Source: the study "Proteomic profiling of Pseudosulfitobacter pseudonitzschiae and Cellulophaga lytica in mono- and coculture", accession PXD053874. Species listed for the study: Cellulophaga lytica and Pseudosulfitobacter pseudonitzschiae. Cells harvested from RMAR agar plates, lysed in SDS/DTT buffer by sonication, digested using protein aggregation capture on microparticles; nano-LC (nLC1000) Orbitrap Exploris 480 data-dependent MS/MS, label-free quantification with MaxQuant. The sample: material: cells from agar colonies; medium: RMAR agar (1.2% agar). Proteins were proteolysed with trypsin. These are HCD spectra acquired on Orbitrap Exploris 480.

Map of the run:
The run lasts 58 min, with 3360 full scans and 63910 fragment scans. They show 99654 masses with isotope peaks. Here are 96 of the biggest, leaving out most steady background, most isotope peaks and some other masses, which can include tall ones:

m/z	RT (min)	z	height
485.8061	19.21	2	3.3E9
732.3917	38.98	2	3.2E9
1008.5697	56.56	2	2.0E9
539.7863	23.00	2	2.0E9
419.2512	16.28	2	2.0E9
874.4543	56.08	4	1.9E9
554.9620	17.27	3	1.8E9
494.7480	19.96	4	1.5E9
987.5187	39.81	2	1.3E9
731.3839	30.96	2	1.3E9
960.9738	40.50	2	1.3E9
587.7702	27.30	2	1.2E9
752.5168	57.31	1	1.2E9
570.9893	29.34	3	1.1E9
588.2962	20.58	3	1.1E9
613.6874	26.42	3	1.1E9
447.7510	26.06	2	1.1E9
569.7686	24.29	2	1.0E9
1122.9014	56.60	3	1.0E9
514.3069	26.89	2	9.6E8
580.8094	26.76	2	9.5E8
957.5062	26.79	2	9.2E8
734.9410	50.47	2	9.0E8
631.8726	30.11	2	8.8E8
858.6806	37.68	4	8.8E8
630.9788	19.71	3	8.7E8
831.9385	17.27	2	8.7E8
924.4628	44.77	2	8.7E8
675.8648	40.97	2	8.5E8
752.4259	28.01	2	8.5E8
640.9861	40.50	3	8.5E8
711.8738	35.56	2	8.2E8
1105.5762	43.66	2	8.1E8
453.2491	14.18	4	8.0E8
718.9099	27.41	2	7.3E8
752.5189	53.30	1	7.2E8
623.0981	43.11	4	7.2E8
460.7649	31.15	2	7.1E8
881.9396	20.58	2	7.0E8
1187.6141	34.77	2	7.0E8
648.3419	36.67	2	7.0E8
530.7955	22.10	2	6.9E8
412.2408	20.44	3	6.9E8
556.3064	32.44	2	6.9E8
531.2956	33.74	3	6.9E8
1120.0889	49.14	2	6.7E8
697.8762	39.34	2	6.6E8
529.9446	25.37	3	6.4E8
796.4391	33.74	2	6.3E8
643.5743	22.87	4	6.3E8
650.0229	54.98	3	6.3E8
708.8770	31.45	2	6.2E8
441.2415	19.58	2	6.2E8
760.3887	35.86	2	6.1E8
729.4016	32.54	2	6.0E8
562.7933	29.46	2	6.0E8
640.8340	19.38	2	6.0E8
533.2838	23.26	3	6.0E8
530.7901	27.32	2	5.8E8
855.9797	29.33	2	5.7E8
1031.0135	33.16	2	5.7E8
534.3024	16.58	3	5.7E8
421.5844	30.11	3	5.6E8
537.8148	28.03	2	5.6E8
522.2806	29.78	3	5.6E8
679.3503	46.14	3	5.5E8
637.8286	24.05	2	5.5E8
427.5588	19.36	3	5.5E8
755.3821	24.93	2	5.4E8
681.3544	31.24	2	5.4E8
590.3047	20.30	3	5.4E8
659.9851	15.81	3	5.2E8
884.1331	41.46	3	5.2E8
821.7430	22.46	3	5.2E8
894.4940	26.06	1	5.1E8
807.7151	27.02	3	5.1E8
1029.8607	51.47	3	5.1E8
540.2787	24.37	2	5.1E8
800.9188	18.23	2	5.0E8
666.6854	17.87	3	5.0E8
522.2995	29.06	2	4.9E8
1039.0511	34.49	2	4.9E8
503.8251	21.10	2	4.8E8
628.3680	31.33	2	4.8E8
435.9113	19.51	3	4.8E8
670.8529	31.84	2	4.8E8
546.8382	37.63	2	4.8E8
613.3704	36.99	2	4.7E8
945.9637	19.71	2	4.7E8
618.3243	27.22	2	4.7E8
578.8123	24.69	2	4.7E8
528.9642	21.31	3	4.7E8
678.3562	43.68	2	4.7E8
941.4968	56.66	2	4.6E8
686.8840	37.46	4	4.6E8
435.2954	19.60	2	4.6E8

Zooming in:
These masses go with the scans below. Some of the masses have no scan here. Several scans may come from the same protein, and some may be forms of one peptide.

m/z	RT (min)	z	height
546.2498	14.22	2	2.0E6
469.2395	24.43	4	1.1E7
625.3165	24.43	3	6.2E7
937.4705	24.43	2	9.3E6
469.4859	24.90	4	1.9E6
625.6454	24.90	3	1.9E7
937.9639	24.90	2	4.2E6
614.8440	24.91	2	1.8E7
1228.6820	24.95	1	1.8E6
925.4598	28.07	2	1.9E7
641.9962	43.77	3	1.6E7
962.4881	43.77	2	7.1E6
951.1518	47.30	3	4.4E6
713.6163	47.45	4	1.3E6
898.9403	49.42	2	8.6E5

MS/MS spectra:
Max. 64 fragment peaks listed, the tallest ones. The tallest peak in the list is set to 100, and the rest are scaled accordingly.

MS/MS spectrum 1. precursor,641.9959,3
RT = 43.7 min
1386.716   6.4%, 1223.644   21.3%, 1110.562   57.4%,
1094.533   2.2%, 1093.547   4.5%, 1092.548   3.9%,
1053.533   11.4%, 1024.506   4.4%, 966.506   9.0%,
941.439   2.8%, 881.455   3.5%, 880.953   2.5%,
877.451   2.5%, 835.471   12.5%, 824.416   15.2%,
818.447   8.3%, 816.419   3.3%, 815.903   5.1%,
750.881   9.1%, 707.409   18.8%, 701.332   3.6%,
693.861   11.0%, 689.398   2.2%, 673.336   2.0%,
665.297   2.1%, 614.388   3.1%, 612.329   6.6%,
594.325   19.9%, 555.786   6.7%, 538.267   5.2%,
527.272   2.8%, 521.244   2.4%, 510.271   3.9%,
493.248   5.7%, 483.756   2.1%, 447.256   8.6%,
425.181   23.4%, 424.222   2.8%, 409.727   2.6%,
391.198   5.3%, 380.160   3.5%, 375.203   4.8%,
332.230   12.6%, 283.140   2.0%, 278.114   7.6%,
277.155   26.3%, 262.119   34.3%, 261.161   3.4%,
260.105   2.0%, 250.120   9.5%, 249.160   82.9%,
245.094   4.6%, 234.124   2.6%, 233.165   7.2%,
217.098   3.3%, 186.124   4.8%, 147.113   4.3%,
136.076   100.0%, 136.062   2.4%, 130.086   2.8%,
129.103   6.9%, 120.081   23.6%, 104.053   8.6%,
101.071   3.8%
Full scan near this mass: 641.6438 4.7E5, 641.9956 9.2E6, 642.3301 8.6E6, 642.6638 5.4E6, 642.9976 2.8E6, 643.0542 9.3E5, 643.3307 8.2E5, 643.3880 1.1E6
Assignments: 147.113 -> y1 +K, 332.230 -> y3 +GK, 447.256 -> y4 +D, 594.325 -> y5 +F, 707.409 -> y6 +L, 835.471 -> y7 +Q, 966.506 -> y8 +M, 483.756 -> y8²⁺, 1053.533 -> y9 +S, 527.272 -> y9²⁺, 1110.562 -> y10 +G, 555.786 -> y10²⁺, 1223.644 -> y11 +L, 612.329 -> y11²⁺, 1386.716 -> y12 +Y, 693.861 -> y12²⁺, 750.881 -> y13²⁺ +N, 824.416 -> y14²⁺ +F, 880.953 -> y15²⁺ +L, 277.155 -> b2 +YL, 424.222 -> b3 +F, 538.267 -> b4 +N, 701.332 -> b5 +Y, 129.103 -> y1-H2O, 130.086 -> y1-NH3, 689.398 -> y6-H2O, 818.447 -> y7-NH3, 409.727 -> y7-NH3²⁺, 1092.548 -> y10-H2O, 1093.547 -> y10-NH3, 815.903 -> y14-NH3²⁺, 521.244 -> b4-NH3, 941.439 -> b8-NH3, 249.160 -> a2, 510.271 -> a4, 673.336 -> a5, 186.124 -> internal GK, 233.165 -> internal LF-CO, 234.124 -> internal FN-CO, 250.120 -> internal NY-CO, 260.105 -> internal MQ, 261.161 -> internal LF, 262.119 -> internal FN, 278.114 -> internal NY, 375.203 -> internal LFN, 391.198 -> internal NYL, 425.181 -> internal FNY, 101.071 -> immonium Q, 104.053 -> immonium M, 120.081 -> immonium F, 136.076 -> immonium Y, 881.455 -> y15²⁺ 13C
Sequences that fit:
1. YLFNYLGSMQLFDGKK	0.99
From: Outer membrane lipoprotein carrier protein LolA (Celly_3035, F0RDB0)

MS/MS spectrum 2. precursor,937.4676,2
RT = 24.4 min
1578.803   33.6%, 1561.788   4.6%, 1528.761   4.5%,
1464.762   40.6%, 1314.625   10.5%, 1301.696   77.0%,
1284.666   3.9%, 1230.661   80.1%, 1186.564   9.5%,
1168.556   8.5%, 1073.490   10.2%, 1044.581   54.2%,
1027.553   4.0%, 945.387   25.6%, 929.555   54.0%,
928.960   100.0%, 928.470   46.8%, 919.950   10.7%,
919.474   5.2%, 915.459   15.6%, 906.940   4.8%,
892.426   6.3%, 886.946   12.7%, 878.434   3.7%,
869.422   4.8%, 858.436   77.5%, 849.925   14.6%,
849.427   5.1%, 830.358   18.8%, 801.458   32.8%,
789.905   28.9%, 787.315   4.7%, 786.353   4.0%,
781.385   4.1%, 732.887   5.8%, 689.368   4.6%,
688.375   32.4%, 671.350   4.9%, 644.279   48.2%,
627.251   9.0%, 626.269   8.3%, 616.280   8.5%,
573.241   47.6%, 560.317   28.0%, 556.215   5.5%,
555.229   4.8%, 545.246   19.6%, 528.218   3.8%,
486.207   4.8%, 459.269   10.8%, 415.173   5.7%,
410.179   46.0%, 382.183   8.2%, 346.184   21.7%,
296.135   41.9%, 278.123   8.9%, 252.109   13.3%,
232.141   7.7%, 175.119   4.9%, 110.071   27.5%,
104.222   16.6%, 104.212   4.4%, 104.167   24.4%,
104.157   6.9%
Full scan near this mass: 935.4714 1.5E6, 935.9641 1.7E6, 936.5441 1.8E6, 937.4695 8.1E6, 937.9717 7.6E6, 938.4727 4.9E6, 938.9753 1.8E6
Assignments: 175.119 -> y1 +R, 232.141 -> y2 +G, 346.184 -> y3 +N, 459.269 -> y4 +I, 560.317 -> y5 +T, 688.375 -> y6 +Q, 801.458 -> y7 +L, 929.555 -> y8 +K, 1044.581 -> y9 +D, 1230.661 -> y10 +W, 1301.696 -> y11 +A, 1464.762 -> y12 +Y, 732.887 -> y12²⁺, 1578.803 -> y13 +N, 789.905 -> y13²⁺, 858.436 -> y14²⁺ +H, 886.946 -> y15²⁺ +G, 296.135 -> b3 +TGH, 410.179 -> b4 +N, 573.241 -> b5 +Y, 644.279 -> b6 +A, 830.358 -> b7 +W, 945.387 -> b8 +D, 1073.490 -> b9 +K, 1186.564 -> b10 +L, 1314.625 -> b11 +Q, 1528.761 -> b13 +TI, 671.350 -> y6-NH3, 1027.553 -> y9-NH3, 1284.666 -> y11-NH3, 1561.788 -> y13-NH3, 781.385 -> y13-NH3²⁺, 849.427 -> y14-H2O²⁺, 849.925 -> y14-NH3²⁺, 878.434 -> y15-NH3²⁺, 278.123 -> b3-H2O, 555.229 -> b5-H2O, 556.215 -> b5-NH3, 626.269 -> b6-H2O, 627.251 -> b6-NH3, 1168.556 -> b10-H2O, 382.183 -> a4, 545.246 -> a5, 616.280 -> a6, 928.470 -> parent-H2O²⁺, 928.960 -> parent-NH3²⁺, 252.109 -> internal HN, 415.173 -> internal HNY, 486.207 -> internal HNYA, 110.071 -> immonium H
Sequences that fit:
1. TGHNYAWDKLQTINGR	0.99
From: Outer membrane lipoprotein carrier protein LolA (Celly_3035, F0RDB0)

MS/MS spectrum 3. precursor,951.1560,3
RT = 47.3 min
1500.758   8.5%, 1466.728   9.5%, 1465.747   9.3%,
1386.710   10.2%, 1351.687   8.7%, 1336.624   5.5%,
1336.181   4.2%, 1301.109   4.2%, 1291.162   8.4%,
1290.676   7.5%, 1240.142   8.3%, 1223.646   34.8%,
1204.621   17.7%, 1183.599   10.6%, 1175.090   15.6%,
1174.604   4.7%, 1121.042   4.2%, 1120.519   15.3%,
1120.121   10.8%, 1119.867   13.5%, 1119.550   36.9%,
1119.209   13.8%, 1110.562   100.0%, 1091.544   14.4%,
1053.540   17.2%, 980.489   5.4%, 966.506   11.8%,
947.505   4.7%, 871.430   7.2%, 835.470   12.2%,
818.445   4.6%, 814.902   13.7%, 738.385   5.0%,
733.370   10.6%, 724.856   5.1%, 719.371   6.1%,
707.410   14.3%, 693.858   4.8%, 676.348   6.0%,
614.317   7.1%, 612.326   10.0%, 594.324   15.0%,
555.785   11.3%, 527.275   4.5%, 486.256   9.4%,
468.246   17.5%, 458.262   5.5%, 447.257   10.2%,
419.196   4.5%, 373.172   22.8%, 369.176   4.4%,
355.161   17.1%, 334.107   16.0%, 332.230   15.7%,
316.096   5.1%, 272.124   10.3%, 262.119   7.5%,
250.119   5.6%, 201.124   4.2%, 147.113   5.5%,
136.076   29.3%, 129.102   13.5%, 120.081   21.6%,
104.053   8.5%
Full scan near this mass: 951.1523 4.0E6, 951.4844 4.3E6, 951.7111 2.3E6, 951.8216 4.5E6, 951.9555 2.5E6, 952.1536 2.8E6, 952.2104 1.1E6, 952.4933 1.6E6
Against scan 1, the neutral mass is about 927.48 Da heavier. Shared peaks include scan 1's y9, y9²⁺, y10, y10²⁺, y11, y11²⁺, y12 and y12²⁺. Moved by the same mass: that scan's b2 to 1204.621 (b11 here), b3 to 1351.687 (b12 here).
Assignments: 147.113 -> y1 +K, 332.230 -> y3 +GK, 447.257 -> y4 +D, 594.324 -> y5 +F, 707.410 -> y6 +L, 835.470 -> y7 +Q, 966.506 -> y8 +M, 1053.540 -> y9 +S, 527.275 -> y9²⁺, 1110.562 -> y10 +G, 555.785 -> y10²⁺, 1223.646 -> y11 +L, 612.326 -> y11²⁺, 1386.710 -> y12 +Y, 693.858 -> y12²⁺, 1500.758 -> y13 +N, 1183.599 -> y20²⁺, 1240.142 -> y21²⁺ +L, 272.124 -> b3 +GDV, 373.172 -> b4 +T, 486.256 -> b5 +L, 614.317 -> b6 +Q, 1091.544 -> b10, 1204.621 -> b11 +L, 1351.687 -> b12 +F, 676.348 -> b12²⁺, 733.370 -> b13²⁺ +N, 814.902 -> b14²⁺ +Y, 129.102 -> y1-H2O, 818.445 -> y7-NH3, 1175.090 -> y20-NH3²⁺, 355.161 -> b4-H2O, 468.246 -> b5-H2O, 724.856 -> b13-NH3²⁺, 1121.042 -> b20-NH3²⁺, 458.262 -> a5, 201.124 -> internal VT, 262.119 -> internal FN, 104.053 -> immonium M, 120.081 -> immonium F, 136.076 -> immonium Y
Sequences that fit:
1. GDVTLQGEKYLFNYLGSMQLFDGKK	0.99
From: Outer membrane lipoprotein carrier protein LolA (Celly_3035, F0RDB0)

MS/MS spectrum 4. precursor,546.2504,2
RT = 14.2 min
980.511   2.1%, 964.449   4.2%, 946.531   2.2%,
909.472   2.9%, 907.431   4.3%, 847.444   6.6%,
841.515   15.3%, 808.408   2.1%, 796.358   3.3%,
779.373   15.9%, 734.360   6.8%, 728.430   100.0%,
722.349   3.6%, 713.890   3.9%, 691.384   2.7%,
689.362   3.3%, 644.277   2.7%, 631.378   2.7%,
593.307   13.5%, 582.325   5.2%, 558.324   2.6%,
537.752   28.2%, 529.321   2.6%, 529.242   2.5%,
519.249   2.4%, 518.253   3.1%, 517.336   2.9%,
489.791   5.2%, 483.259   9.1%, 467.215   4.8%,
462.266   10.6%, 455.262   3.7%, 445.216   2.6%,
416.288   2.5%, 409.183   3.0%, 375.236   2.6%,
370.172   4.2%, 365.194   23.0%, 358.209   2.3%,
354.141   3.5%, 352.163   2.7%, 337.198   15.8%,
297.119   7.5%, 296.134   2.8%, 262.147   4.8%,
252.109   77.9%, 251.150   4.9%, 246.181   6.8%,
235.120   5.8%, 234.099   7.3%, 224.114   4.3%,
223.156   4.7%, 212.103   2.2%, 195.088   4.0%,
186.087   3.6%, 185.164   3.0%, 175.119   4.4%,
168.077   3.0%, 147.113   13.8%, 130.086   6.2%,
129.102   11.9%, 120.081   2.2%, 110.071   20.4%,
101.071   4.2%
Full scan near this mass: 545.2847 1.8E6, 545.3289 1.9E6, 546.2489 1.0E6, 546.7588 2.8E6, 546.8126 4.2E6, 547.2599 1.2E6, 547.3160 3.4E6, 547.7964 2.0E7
Against scan 2, the neutral mass is about 782.43 Da lighter. Shared peaks include that scan's b3 and b6. Shifted by that mass, divided by the ion's charge: that scan's y11 to 519.249 (y4 here), y13 to 796.358 (y6 here), y14²⁺ to 467.215 (y7²⁺ here).
Assignments: 147.113 -> y1 +K, 519.249 -> y4 +AWD, 796.358 -> y6 +NY, 467.215 -> y7²⁺ +H, 296.134 -> b3 +TGH, 644.277 -> b6 +NYA, 129.102 -> y1-H2O, 130.086 -> y1-NH3, 110.071 -> immonium H
Sequences that fit:
1. TGHNYAWDK	0.90
From: Outer membrane lipoprotein carrier protein LolA (Celly_3035, F0RDB0)
Likely interfering peptide: GGHIPNTGIVK [z=2] - 246.181 -> y2, 252.109 -> b3, 365.194 -> b4, 416.288 -> y4, 517.336 -> y5, 631.378 -> y6, 728.430 -> y7, 734.360 -> b8, 841.515 -> y8, 847.444 -> b9

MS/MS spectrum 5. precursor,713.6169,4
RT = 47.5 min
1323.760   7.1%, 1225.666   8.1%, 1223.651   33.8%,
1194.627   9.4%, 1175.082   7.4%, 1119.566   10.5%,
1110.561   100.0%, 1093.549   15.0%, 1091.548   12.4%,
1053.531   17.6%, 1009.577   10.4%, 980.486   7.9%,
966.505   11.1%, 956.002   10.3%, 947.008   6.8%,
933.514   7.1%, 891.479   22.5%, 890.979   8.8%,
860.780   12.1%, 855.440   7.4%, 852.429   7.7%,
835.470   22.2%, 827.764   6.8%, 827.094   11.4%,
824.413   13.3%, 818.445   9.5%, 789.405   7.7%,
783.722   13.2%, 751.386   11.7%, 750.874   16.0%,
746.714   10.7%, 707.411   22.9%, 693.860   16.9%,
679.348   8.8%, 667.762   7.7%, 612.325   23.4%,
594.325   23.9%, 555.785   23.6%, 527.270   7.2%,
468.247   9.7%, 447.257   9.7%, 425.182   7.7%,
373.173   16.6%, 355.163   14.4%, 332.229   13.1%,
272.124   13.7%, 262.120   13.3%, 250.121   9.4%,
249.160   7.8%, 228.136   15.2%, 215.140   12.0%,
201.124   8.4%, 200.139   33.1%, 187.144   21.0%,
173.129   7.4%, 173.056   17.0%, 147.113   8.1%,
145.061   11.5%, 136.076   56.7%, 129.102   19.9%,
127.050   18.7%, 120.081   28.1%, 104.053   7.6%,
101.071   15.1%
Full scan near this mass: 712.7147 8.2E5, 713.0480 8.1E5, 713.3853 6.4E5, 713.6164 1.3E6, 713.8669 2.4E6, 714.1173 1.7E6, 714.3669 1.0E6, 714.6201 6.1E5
Same neutral mass as scan 3, in a different charge state and at about the same time. The peaks in common include scan 3's y8, y9, y9²⁺, y10, y10²⁺, y11, y11²⁺ and y12²⁺.
Assignments: 147.113 -> y1 +K, 332.229 -> y3 +GK, 447.257 -> y4 +D, 594.325 -> y5 +F, 707.411 -> y6 +L, 835.470 -> y7 +Q, 966.505 -> y8 +M, 1053.531 -> y9 +S, 527.270 -> y9²⁺, 1110.561 -> y10 +G, 555.785 -> y10²⁺, 1223.651 -> y11 +L, 612.325 -> y11²⁺, 693.860 -> y12²⁺ +Y, 750.874 -> y13²⁺ +N, 824.413 -> y14²⁺ +F, 1119.566 -> y19²⁺, 746.714 -> y19³⁺, 789.405 -> y20³⁺ +Q, 827.094 -> y21³⁺ +L, 860.780 -> y22³⁺ +T, 173.056 -> b2 +GD, 272.124 -> b3 +V, 373.173 -> b4 +T, 1091.548 -> b10, 129.102 -> y1-H2O, 818.445 -> y7-NH3, 1093.549 -> y10-NH3, 1175.082 -> y20-NH3²⁺, 355.163 -> b4-H2O, 468.247 -> b5-H2O, 145.061 -> a2, 173.129 -> internal VT-CO, 187.144 -> internal TL-CO, 201.124 -> internal VT, 215.140 -> internal TL, 262.120 -> internal FN, 425.182 -> internal FNY, 101.071 -> immonium Q, 104.053 -> immonium M, 120.081 -> immonium F, 136.076 -> immonium Y
Sequences that fit:
1. GDVTLQGEKYLFNYLGSMQLFDGKK	0.99
From: Outer membrane lipoprotein carrier protein LolA (Celly_3035, F0RDB0)

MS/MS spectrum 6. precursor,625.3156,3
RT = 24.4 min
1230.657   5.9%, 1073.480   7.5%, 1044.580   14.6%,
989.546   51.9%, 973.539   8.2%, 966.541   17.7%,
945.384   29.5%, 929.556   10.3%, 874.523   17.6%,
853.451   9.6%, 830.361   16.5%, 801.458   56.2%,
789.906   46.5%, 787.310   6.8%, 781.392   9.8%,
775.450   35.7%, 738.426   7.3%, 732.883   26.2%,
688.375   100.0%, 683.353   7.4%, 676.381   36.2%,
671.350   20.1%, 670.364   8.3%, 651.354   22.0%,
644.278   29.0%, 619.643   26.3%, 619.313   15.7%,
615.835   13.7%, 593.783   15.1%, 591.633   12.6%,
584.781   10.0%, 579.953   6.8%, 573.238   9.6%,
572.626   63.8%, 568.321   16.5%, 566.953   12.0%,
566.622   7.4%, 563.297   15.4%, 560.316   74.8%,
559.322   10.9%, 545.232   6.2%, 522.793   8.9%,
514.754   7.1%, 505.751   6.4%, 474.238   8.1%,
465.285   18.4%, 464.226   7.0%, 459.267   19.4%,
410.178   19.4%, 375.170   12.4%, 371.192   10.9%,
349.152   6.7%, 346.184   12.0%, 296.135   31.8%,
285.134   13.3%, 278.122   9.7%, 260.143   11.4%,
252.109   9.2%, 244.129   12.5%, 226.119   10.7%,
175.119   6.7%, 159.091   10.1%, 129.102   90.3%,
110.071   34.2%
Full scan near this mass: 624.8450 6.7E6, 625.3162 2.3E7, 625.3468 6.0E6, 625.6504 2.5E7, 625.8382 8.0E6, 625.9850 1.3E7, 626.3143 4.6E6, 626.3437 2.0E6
Same neutral mass as scan 2, in a different charge state and at about the same time. Shared peaks include that scan's y5, y6, y7, y8, y9, y10, y12²⁺ and y13²⁺.
Assignments: 175.119 -> y1 +R, 346.184 -> y3 +NG, 459.267 -> y4 +I, 560.316 -> y5 +T, 688.375 -> y6 +Q, 801.458 -> y7 +L, 929.556 -> y8 +K, 465.285 -> y8²⁺, 1044.580 -> y9 +D, 522.793 -> y9²⁺, 1230.657 -> y10 +W, 615.835 -> y10²⁺, 651.354 -> y11²⁺ +A, 732.883 -> y12²⁺ +Y, 789.906 -> y13²⁺ +N, 572.626 -> y14³⁺ +H, 591.633 -> y15³⁺ +G, 296.135 -> b3 +TGH, 410.178 -> b4 +N, 573.238 -> b5 +Y, 644.278 -> b6 +A, 830.361 -> b7 +W, 945.384 -> b8 +D, 1073.480 -> b9 +K, 593.783 -> b10²⁺ +L, 670.364 -> y6-H2O, 671.350 -> y6-NH3, 781.392 -> y13-NH3²⁺, 278.122 -> b3-H2O, 584.781 -> b10-H2O²⁺, 619.313 -> parent-H2O³⁺, 619.643 -> parent-NH3³⁺, 244.129 -> internal DK, 252.109 -> internal HN, 349.152 -> internal NYA, 110.071 -> immonium H, 159.091 -> immonium W
Sequences that fit:
1. TGHNYAWDKLQTINGR	0.99
From: Outer membrane lipoprotein carrier protein LolA (Celly_3035, F0RDB0)
Likely interfering peptide: MKDVVIVSMAR [z=2] - 260.143 -> b2, 375.170 -> b3, 464.226 -> y4, 474.238 -> b4, 563.297 -> y5, 676.381 -> y6, 775.450 -> y7, 874.523 -> y8, 989.546 -> y9

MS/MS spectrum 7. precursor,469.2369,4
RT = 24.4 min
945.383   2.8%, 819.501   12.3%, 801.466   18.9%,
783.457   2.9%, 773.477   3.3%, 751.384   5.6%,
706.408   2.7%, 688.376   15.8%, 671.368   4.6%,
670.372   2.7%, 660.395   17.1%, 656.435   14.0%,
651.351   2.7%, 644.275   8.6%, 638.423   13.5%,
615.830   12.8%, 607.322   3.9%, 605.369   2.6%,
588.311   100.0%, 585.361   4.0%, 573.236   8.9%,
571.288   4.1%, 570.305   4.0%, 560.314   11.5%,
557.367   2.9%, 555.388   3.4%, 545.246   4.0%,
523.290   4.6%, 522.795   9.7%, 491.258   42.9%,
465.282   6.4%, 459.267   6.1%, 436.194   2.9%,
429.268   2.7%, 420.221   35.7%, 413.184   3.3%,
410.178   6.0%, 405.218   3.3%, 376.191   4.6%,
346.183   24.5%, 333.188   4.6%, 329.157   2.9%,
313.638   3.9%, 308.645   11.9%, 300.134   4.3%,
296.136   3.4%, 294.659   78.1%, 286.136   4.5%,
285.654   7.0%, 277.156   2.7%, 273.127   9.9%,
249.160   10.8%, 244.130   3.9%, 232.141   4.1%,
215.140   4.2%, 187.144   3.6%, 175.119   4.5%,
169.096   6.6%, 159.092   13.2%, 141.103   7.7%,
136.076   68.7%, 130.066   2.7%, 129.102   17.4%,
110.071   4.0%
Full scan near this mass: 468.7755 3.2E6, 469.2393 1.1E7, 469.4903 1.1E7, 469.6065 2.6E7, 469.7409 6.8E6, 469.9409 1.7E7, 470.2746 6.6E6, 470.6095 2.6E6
The same neutral mass as scan 2, in a different charge state and at about the same time. Shared peaks include that scan's b8, y1, y2, y3, y4, y5, y6 and y7.
Assignments: 175.119 -> y1 +R, 232.141 -> y2 +G, 346.183 -> y3 +N, 459.267 -> y4 +I, 560.314 -> y5 +T, 688.376 -> y6 +Q, 801.466 -> y7 +L, 465.282 -> y8²⁺ +K, 522.795 -> y9²⁺ +D, 615.830 -> y10²⁺ +W, 651.351 -> y11²⁺ +A, 296.136 -> b3 +TGH, 410.178 -> b4 +N, 573.236 -> b5 +Y, 644.275 -> b6 +A, 945.383 -> b8 +WD, 329.157 -> y3-NH3, 670.372 -> y6-H2O, 783.457 -> y7-H2O, 607.322 -> y10-NH3²⁺, 313.638 -> b6-H2O²⁺, 545.246 -> a5, 110.071 -> immonium H, 136.076 -> immonium Y, 159.092 -> immonium W
Sequences that fit:
1. TGHNYAWDKLQTINGR	0.90
From: Outer membrane lipoprotein carrier protein LolA (Celly_3035, F0RDB0)
Likely interfering peptide: VKLTLTYPASTGR [z=3] - 333.188 -> y3, 420.221 -> y4, 491.258 -> y5, 555.388 -> b5, 588.311 -> y6, 656.435 -> b6, 819.501 -> b7

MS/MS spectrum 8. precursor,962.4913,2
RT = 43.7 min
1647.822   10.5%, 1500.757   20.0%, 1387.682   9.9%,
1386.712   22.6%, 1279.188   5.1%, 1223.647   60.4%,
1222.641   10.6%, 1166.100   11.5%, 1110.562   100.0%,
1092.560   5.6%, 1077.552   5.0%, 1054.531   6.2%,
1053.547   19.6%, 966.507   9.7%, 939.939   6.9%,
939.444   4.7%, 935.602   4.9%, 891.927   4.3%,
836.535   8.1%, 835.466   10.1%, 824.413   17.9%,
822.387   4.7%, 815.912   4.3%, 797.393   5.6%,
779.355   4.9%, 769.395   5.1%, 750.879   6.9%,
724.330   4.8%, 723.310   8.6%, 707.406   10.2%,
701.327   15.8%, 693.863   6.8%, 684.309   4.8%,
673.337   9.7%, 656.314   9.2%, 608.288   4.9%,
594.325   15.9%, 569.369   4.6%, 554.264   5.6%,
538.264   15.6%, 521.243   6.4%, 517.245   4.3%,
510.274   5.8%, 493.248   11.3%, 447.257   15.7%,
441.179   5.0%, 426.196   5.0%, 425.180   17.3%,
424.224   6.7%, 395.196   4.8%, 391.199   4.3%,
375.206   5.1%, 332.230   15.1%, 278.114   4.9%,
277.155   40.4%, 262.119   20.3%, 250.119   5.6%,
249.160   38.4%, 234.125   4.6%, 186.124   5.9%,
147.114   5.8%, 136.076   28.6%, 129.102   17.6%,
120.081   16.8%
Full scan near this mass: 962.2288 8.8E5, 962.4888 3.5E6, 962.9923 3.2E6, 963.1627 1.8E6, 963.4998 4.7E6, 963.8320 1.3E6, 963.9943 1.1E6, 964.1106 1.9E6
Same neutral mass as scan 1, at another charge and at about the same time. Shared peaks include that scan's y8, y9, y10, y11, y12, y12²⁺, y13²⁺ and y14²⁺.
Assignments: 147.114 -> y1 +K, 332.230 -> y3 +GK, 447.257 -> y4 +D, 594.325 -> y5 +F, 707.406 -> y6 +L, 835.466 -> y7 +Q, 966.507 -> y8 +M, 1053.547 -> y9 +S, 1110.562 -> y10 +G, 1223.647 -> y11 +L, 1386.712 -> y12 +Y, 693.863 -> y12²⁺, 1500.757 -> y13 +N, 750.879 -> y13²⁺, 1647.822 -> y14 +F, 824.413 -> y14²⁺, 277.155 -> b2 +YL, 424.224 -> b3 +F, 538.264 -> b4 +N, 701.327 -> b5 +Y, 129.102 -> y1-H2O, 1092.560 -> y10-H2O, 521.243 -> b4-NH3, 684.309 -> b5-NH3, 797.393 -> b6-NH3, 249.160 -> a2, 510.274 -> a4, 673.337 -> a5, 186.124 -> internal GK, 234.125 -> internal FN-CO, 250.119 -> internal NY-CO, 262.119 -> internal FN, 278.114 -> internal NY, 375.206 -> internal LFN, 391.199 -> internal NYL, 425.180 -> internal FNY, 120.081 -> immonium F, 136.076 -> immonium Y
Sequences that fit:
1. YLFNYLGSMQLFDGKK	0.99
From: Outer membrane lipoprotein carrier protein LolA (Celly_3035, F0RDB0)

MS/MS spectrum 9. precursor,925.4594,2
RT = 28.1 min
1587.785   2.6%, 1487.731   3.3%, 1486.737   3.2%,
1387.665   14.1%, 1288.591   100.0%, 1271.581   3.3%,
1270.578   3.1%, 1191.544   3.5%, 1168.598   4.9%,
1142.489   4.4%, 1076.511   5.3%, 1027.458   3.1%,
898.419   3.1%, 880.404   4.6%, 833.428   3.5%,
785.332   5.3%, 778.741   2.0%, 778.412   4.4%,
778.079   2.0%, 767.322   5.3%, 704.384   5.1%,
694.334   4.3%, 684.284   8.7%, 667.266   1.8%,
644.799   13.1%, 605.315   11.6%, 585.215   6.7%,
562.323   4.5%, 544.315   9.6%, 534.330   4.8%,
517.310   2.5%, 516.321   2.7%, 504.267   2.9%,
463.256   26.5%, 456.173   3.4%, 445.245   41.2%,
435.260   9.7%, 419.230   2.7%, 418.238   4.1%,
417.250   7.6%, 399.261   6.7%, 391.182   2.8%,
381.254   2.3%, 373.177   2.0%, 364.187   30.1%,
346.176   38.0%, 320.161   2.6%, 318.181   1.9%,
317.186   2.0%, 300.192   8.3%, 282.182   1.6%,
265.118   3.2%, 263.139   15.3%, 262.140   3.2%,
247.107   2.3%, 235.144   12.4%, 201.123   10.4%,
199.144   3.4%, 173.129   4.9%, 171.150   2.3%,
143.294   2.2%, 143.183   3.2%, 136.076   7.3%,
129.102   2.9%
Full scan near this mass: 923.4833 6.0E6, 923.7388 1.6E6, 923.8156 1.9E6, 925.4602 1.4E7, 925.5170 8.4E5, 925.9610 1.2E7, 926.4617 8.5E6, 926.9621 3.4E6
Assignments: 262.140 -> y2 +DK, 391.182 -> y3 +E, 504.267 -> y4 +I, 605.315 -> y5 +T, 704.384 -> y6 +V, 833.428 -> y7 +E, 1076.511 -> y9 +NE, 1191.544 -> y10 +D, 1288.591 -> y11 +P, 644.799 -> y11²⁺, 1387.665 -> y12 +V, 694.334 -> y12²⁺, 1486.737 -> y13 +V, 1587.785 -> y14 +T, 263.139 -> b2 +VY, 364.187 -> b3 +T, 463.256 -> b4 +V, 562.323 -> b5 +V, 129.102 -> y1-H2O, 1270.578 -> y11-H2O, 346.176 -> b3-H2O, 445.245 -> b4-H2O, 544.315 -> b5-H2O, 235.144 -> a2, 435.260 -> a4, 534.330 -> a5, 171.150 -> internal VV-CO, 173.129 -> internal TV-CO, 199.144 -> internal VV, 201.123 -> internal TV, 247.107 -> internal YT-H2O, 265.118 -> internal YT, 282.182 -> internal TVV-H2O, 300.192 -> internal TVV, 456.173 -> internal PDNE, 585.215 -> internal PDNEE, 684.284 -> internal PDNEEV, 136.076 -> immonium Y, 1271.581 -> y11-H2O 13C, 1487.731 -> y13 13C
Sequences that fit:
1. VYTVVPDNEEVTIEDK	0.99
From: Outer membrane lipoprotein carrier protein LolA (Celly_3035, F0RDB0)

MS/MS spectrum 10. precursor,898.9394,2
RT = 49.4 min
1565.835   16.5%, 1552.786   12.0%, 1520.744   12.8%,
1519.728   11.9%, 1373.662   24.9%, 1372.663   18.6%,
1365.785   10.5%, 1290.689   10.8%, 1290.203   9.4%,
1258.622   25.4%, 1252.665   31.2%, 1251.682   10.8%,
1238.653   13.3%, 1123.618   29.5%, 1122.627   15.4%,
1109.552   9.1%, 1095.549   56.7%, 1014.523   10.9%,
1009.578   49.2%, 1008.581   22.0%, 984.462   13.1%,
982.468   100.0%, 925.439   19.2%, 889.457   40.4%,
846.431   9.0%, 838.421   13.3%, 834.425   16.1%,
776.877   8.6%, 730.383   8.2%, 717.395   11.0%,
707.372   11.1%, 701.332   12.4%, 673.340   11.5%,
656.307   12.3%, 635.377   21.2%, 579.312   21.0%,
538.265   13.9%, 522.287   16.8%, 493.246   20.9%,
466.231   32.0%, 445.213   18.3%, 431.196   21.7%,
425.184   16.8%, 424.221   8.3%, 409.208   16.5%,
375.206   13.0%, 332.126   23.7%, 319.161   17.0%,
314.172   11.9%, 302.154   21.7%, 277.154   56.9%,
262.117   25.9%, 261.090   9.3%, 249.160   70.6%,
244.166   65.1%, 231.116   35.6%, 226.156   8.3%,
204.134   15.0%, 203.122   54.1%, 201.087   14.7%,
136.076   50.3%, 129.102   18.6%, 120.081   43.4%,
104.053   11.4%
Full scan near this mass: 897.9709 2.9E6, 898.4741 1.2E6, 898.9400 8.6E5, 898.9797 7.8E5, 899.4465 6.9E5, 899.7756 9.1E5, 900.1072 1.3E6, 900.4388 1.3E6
Assignments: 204.134 -> y2 +GK, 319.161 -> y3 +D, 466.231 -> y4 +F, 579.312 -> y5 +L, 707.372 -> y6 +Q, 838.421 -> y7 +M, 925.439 -> y8 +S, 982.468 -> y9 +G, 1095.549 -> y10 +L, 1258.622 -> y11 +Y, 1372.663 -> y12 +N, 1519.728 -> y13 +F, 277.154 -> b2 +YL, 424.221 -> b3 +F, 538.265 -> b4 +N, 701.332 -> b5 +Y, 129.102 -> y1-H2O, 249.160 -> a2, 262.117 -> internal FN, 375.206 -> internal LFN, 425.184 -> internal FNY, 104.053 -> immonium M, 120.081 -> immonium F, 136.076 -> immonium Y, 1373.662 -> y12 13C
Sequences that fit:
1. YLFNYLGSMQLFDGK at M+1	0.90
From: Outer membrane lipoprotein carrier protein LolA (Celly_3035, F0RDB0)

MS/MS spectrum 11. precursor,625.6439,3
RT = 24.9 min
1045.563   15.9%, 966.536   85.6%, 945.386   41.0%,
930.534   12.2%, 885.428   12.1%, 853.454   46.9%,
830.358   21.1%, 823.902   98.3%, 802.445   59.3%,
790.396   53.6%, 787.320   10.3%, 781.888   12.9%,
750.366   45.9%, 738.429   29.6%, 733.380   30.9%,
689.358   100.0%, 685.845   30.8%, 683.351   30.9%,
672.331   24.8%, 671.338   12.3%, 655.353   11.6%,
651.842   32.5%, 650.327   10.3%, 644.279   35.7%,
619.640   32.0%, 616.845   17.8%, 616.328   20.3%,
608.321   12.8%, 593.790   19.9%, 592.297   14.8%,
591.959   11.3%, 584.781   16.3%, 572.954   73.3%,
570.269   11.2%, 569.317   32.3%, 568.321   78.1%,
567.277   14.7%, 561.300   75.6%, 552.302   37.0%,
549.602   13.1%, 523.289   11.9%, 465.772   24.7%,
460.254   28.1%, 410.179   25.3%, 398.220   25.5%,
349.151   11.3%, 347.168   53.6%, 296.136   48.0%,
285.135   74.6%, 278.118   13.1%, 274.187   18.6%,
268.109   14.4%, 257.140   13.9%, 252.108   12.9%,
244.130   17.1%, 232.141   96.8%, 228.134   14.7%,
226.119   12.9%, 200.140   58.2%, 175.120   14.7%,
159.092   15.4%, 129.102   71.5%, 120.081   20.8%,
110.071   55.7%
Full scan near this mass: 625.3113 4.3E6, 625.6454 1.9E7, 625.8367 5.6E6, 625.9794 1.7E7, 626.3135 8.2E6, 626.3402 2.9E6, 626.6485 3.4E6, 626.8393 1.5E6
Relative to scan 6, this peptide measures about 0.98 Da heavier. The peaks in common include scan 6's b3, b4, b6, b7, b8, b10²⁺ and y1. Shifted by that mass: scan 6's y3 to 347.168, y4 to 460.254, y5 to 561.300, y6 to 689.358, y7 to 802.445.
Assignments: 175.120 -> y1 +R, 232.141 -> y2 +G, 347.168 -> y3 +N[Deamidated], 460.254 -> y4 +I, 561.300 -> y5 +T, 689.358 -> y6 +Q, 802.445 -> y7 +L, 930.534 -> y8 +K, 465.772 -> y8²⁺, 1045.563 -> y9 +D, 523.289 -> y9²⁺, 616.328 -> y10²⁺ +W, 651.842 -> y11²⁺ +A, 733.380 -> y12²⁺ +Y, 790.396 -> y13²⁺ +N, 572.954 -> y14³⁺ +H, 591.959 -> y15³⁺ +G, 296.136 -> b3 +TGH, 410.179 -> b4 +N, 644.279 -> b6 +YA, 830.358 -> b7 +W, 945.386 -> b8 +D, 593.790 -> b10²⁺ +KL, 671.338 -> y6-H2O, 672.331 -> y6-NH3, 781.888 -> y13-NH3²⁺, 278.118 -> b5-H2O²⁺, 584.781 -> b10-H2O²⁺, 619.640 -> parent-H2O³⁺, 244.130 -> internal DK, 252.108 -> internal HN, 349.151 -> internal NYA, 110.071 -> immonium H, 159.092 -> immonium W, 592.297 -> y15³⁺ 13C
Sequences that fit:
1. TGHNYAWDKLQTIN[Deamidated]GR	0.99
From: Outer membrane lipoprotein carrier protein LolA (Celly_3035, F0RDB0)

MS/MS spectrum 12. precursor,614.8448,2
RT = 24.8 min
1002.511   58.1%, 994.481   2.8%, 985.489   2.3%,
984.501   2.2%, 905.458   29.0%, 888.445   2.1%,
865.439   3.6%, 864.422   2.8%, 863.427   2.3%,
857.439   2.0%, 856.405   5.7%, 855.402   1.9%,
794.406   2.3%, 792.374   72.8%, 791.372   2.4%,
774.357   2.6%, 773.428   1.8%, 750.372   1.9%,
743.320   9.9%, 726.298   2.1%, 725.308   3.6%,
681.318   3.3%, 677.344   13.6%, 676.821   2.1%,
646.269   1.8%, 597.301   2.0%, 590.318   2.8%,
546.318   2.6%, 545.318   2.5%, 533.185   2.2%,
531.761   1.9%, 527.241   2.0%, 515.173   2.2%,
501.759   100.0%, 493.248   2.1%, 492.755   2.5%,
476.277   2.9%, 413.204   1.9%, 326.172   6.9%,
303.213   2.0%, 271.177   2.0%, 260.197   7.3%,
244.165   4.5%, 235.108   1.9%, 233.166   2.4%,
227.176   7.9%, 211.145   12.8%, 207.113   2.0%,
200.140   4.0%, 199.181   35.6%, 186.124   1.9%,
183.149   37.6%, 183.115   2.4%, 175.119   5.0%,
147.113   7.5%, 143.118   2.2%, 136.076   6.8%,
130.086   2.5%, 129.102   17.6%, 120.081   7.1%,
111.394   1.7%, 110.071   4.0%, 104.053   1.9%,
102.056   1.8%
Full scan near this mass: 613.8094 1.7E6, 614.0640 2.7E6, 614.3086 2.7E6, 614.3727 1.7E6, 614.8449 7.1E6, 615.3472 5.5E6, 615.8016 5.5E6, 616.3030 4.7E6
Assignments: 147.113 -> y1 +K, 260.197 -> y2 +I, 476.277 -> y4 +SE, 590.318 -> y5 +N, 677.344 -> y6 +S, 792.374 -> y7 +D, 905.458 -> y8 +I, 1002.511 -> y9 +P, 501.759 -> y9²⁺, 227.176 -> b2 +LI, 129.102 -> y1-H2O, 130.086 -> y1-NH3, 774.357 -> y7-H2O, 984.501 -> y9-H2O, 985.489 -> y9-NH3, 492.755 -> y9-H2O²⁺, 493.248 -> y9-NH3²⁺, 199.181 -> a2, 183.149 -> internal IP-CO, 211.145 -> internal IP, 326.172 -> internal PID, 413.204 -> internal PIDS, 102.056 -> immonium E
Sequences that fit:
1. LIPIDSNSEIK	0.99
From: Outer membrane lipoprotein carrier protein LolA (Celly_3035, F0RDB0)

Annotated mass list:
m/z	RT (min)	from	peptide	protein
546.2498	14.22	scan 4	TGHNYAWDK	Outer membrane lipoprotein carrier protein LolA (F0RDB0)
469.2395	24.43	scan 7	TGHNYAWDKLQTINGR	Outer membrane lipoprotein carrier protein LolA (F0RDB0)
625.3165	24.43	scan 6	TGHNYAWDKLQTINGR	Outer membrane lipoprotein carrier protein LolA (F0RDB0)
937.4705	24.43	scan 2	TGHNYAWDKLQTINGR	Outer membrane lipoprotein carrier protein LolA (F0RDB0)
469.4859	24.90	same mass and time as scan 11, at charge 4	TGHNYAWDKLQTIN[Deamidated]GR	Outer membrane lipoprotein carrier protein LolA (F0RDB0)
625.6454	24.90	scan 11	TGHNYAWDKLQTIN[Deamidated]GR	Outer membrane lipoprotein carrier protein LolA (F0RDB0)
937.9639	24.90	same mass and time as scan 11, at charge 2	TGHNYAWDKLQTIN[Deamidated]GR	Outer membrane lipoprotein carrier protein LolA (F0RDB0)
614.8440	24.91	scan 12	LIPIDSNSEIK	Outer membrane lipoprotein carrier protein LolA (F0RDB0)
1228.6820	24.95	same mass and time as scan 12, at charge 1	LIPIDSNSEIK	Outer membrane lipoprotein carrier protein LolA (F0RDB0)
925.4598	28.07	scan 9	VYTVVPDNEEVTIEDK	Outer membrane lipoprotein carrier protein LolA (F0RDB0)
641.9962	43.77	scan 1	YLFNYLGSMQLFDGKK	Outer membrane lipoprotein carrier protein LolA (F0RDB0)
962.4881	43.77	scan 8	YLFNYLGSMQLFDGKK	Outer membrane lipoprotein carrier protein LolA (F0RDB0)
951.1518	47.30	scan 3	GDVTLQGEKYLFNYLGSMQLFDGKK	Outer membrane lipoprotein carrier protein LolA (F0RDB0)
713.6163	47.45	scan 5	GDVTLQGEKYLFNYLGSMQLFDGKK	Outer membrane lipoprotein carrier protein LolA (F0RDB0)
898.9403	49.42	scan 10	YLFNYLGSMQLFDGK at M+1	Outer membrane lipoprotein carrier protein LolA (F0RDB0)

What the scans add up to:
- Scans 1, 2, 3, 4, 5, 6, 7, 8, 9, 10, 11 and 12: 7 peptides of Outer membrane lipoprotein carrier protein LolA (Celly_3035, F0RDB0). These scans cover residues 62-102, 120-135 and 142-152 of its 213 residues.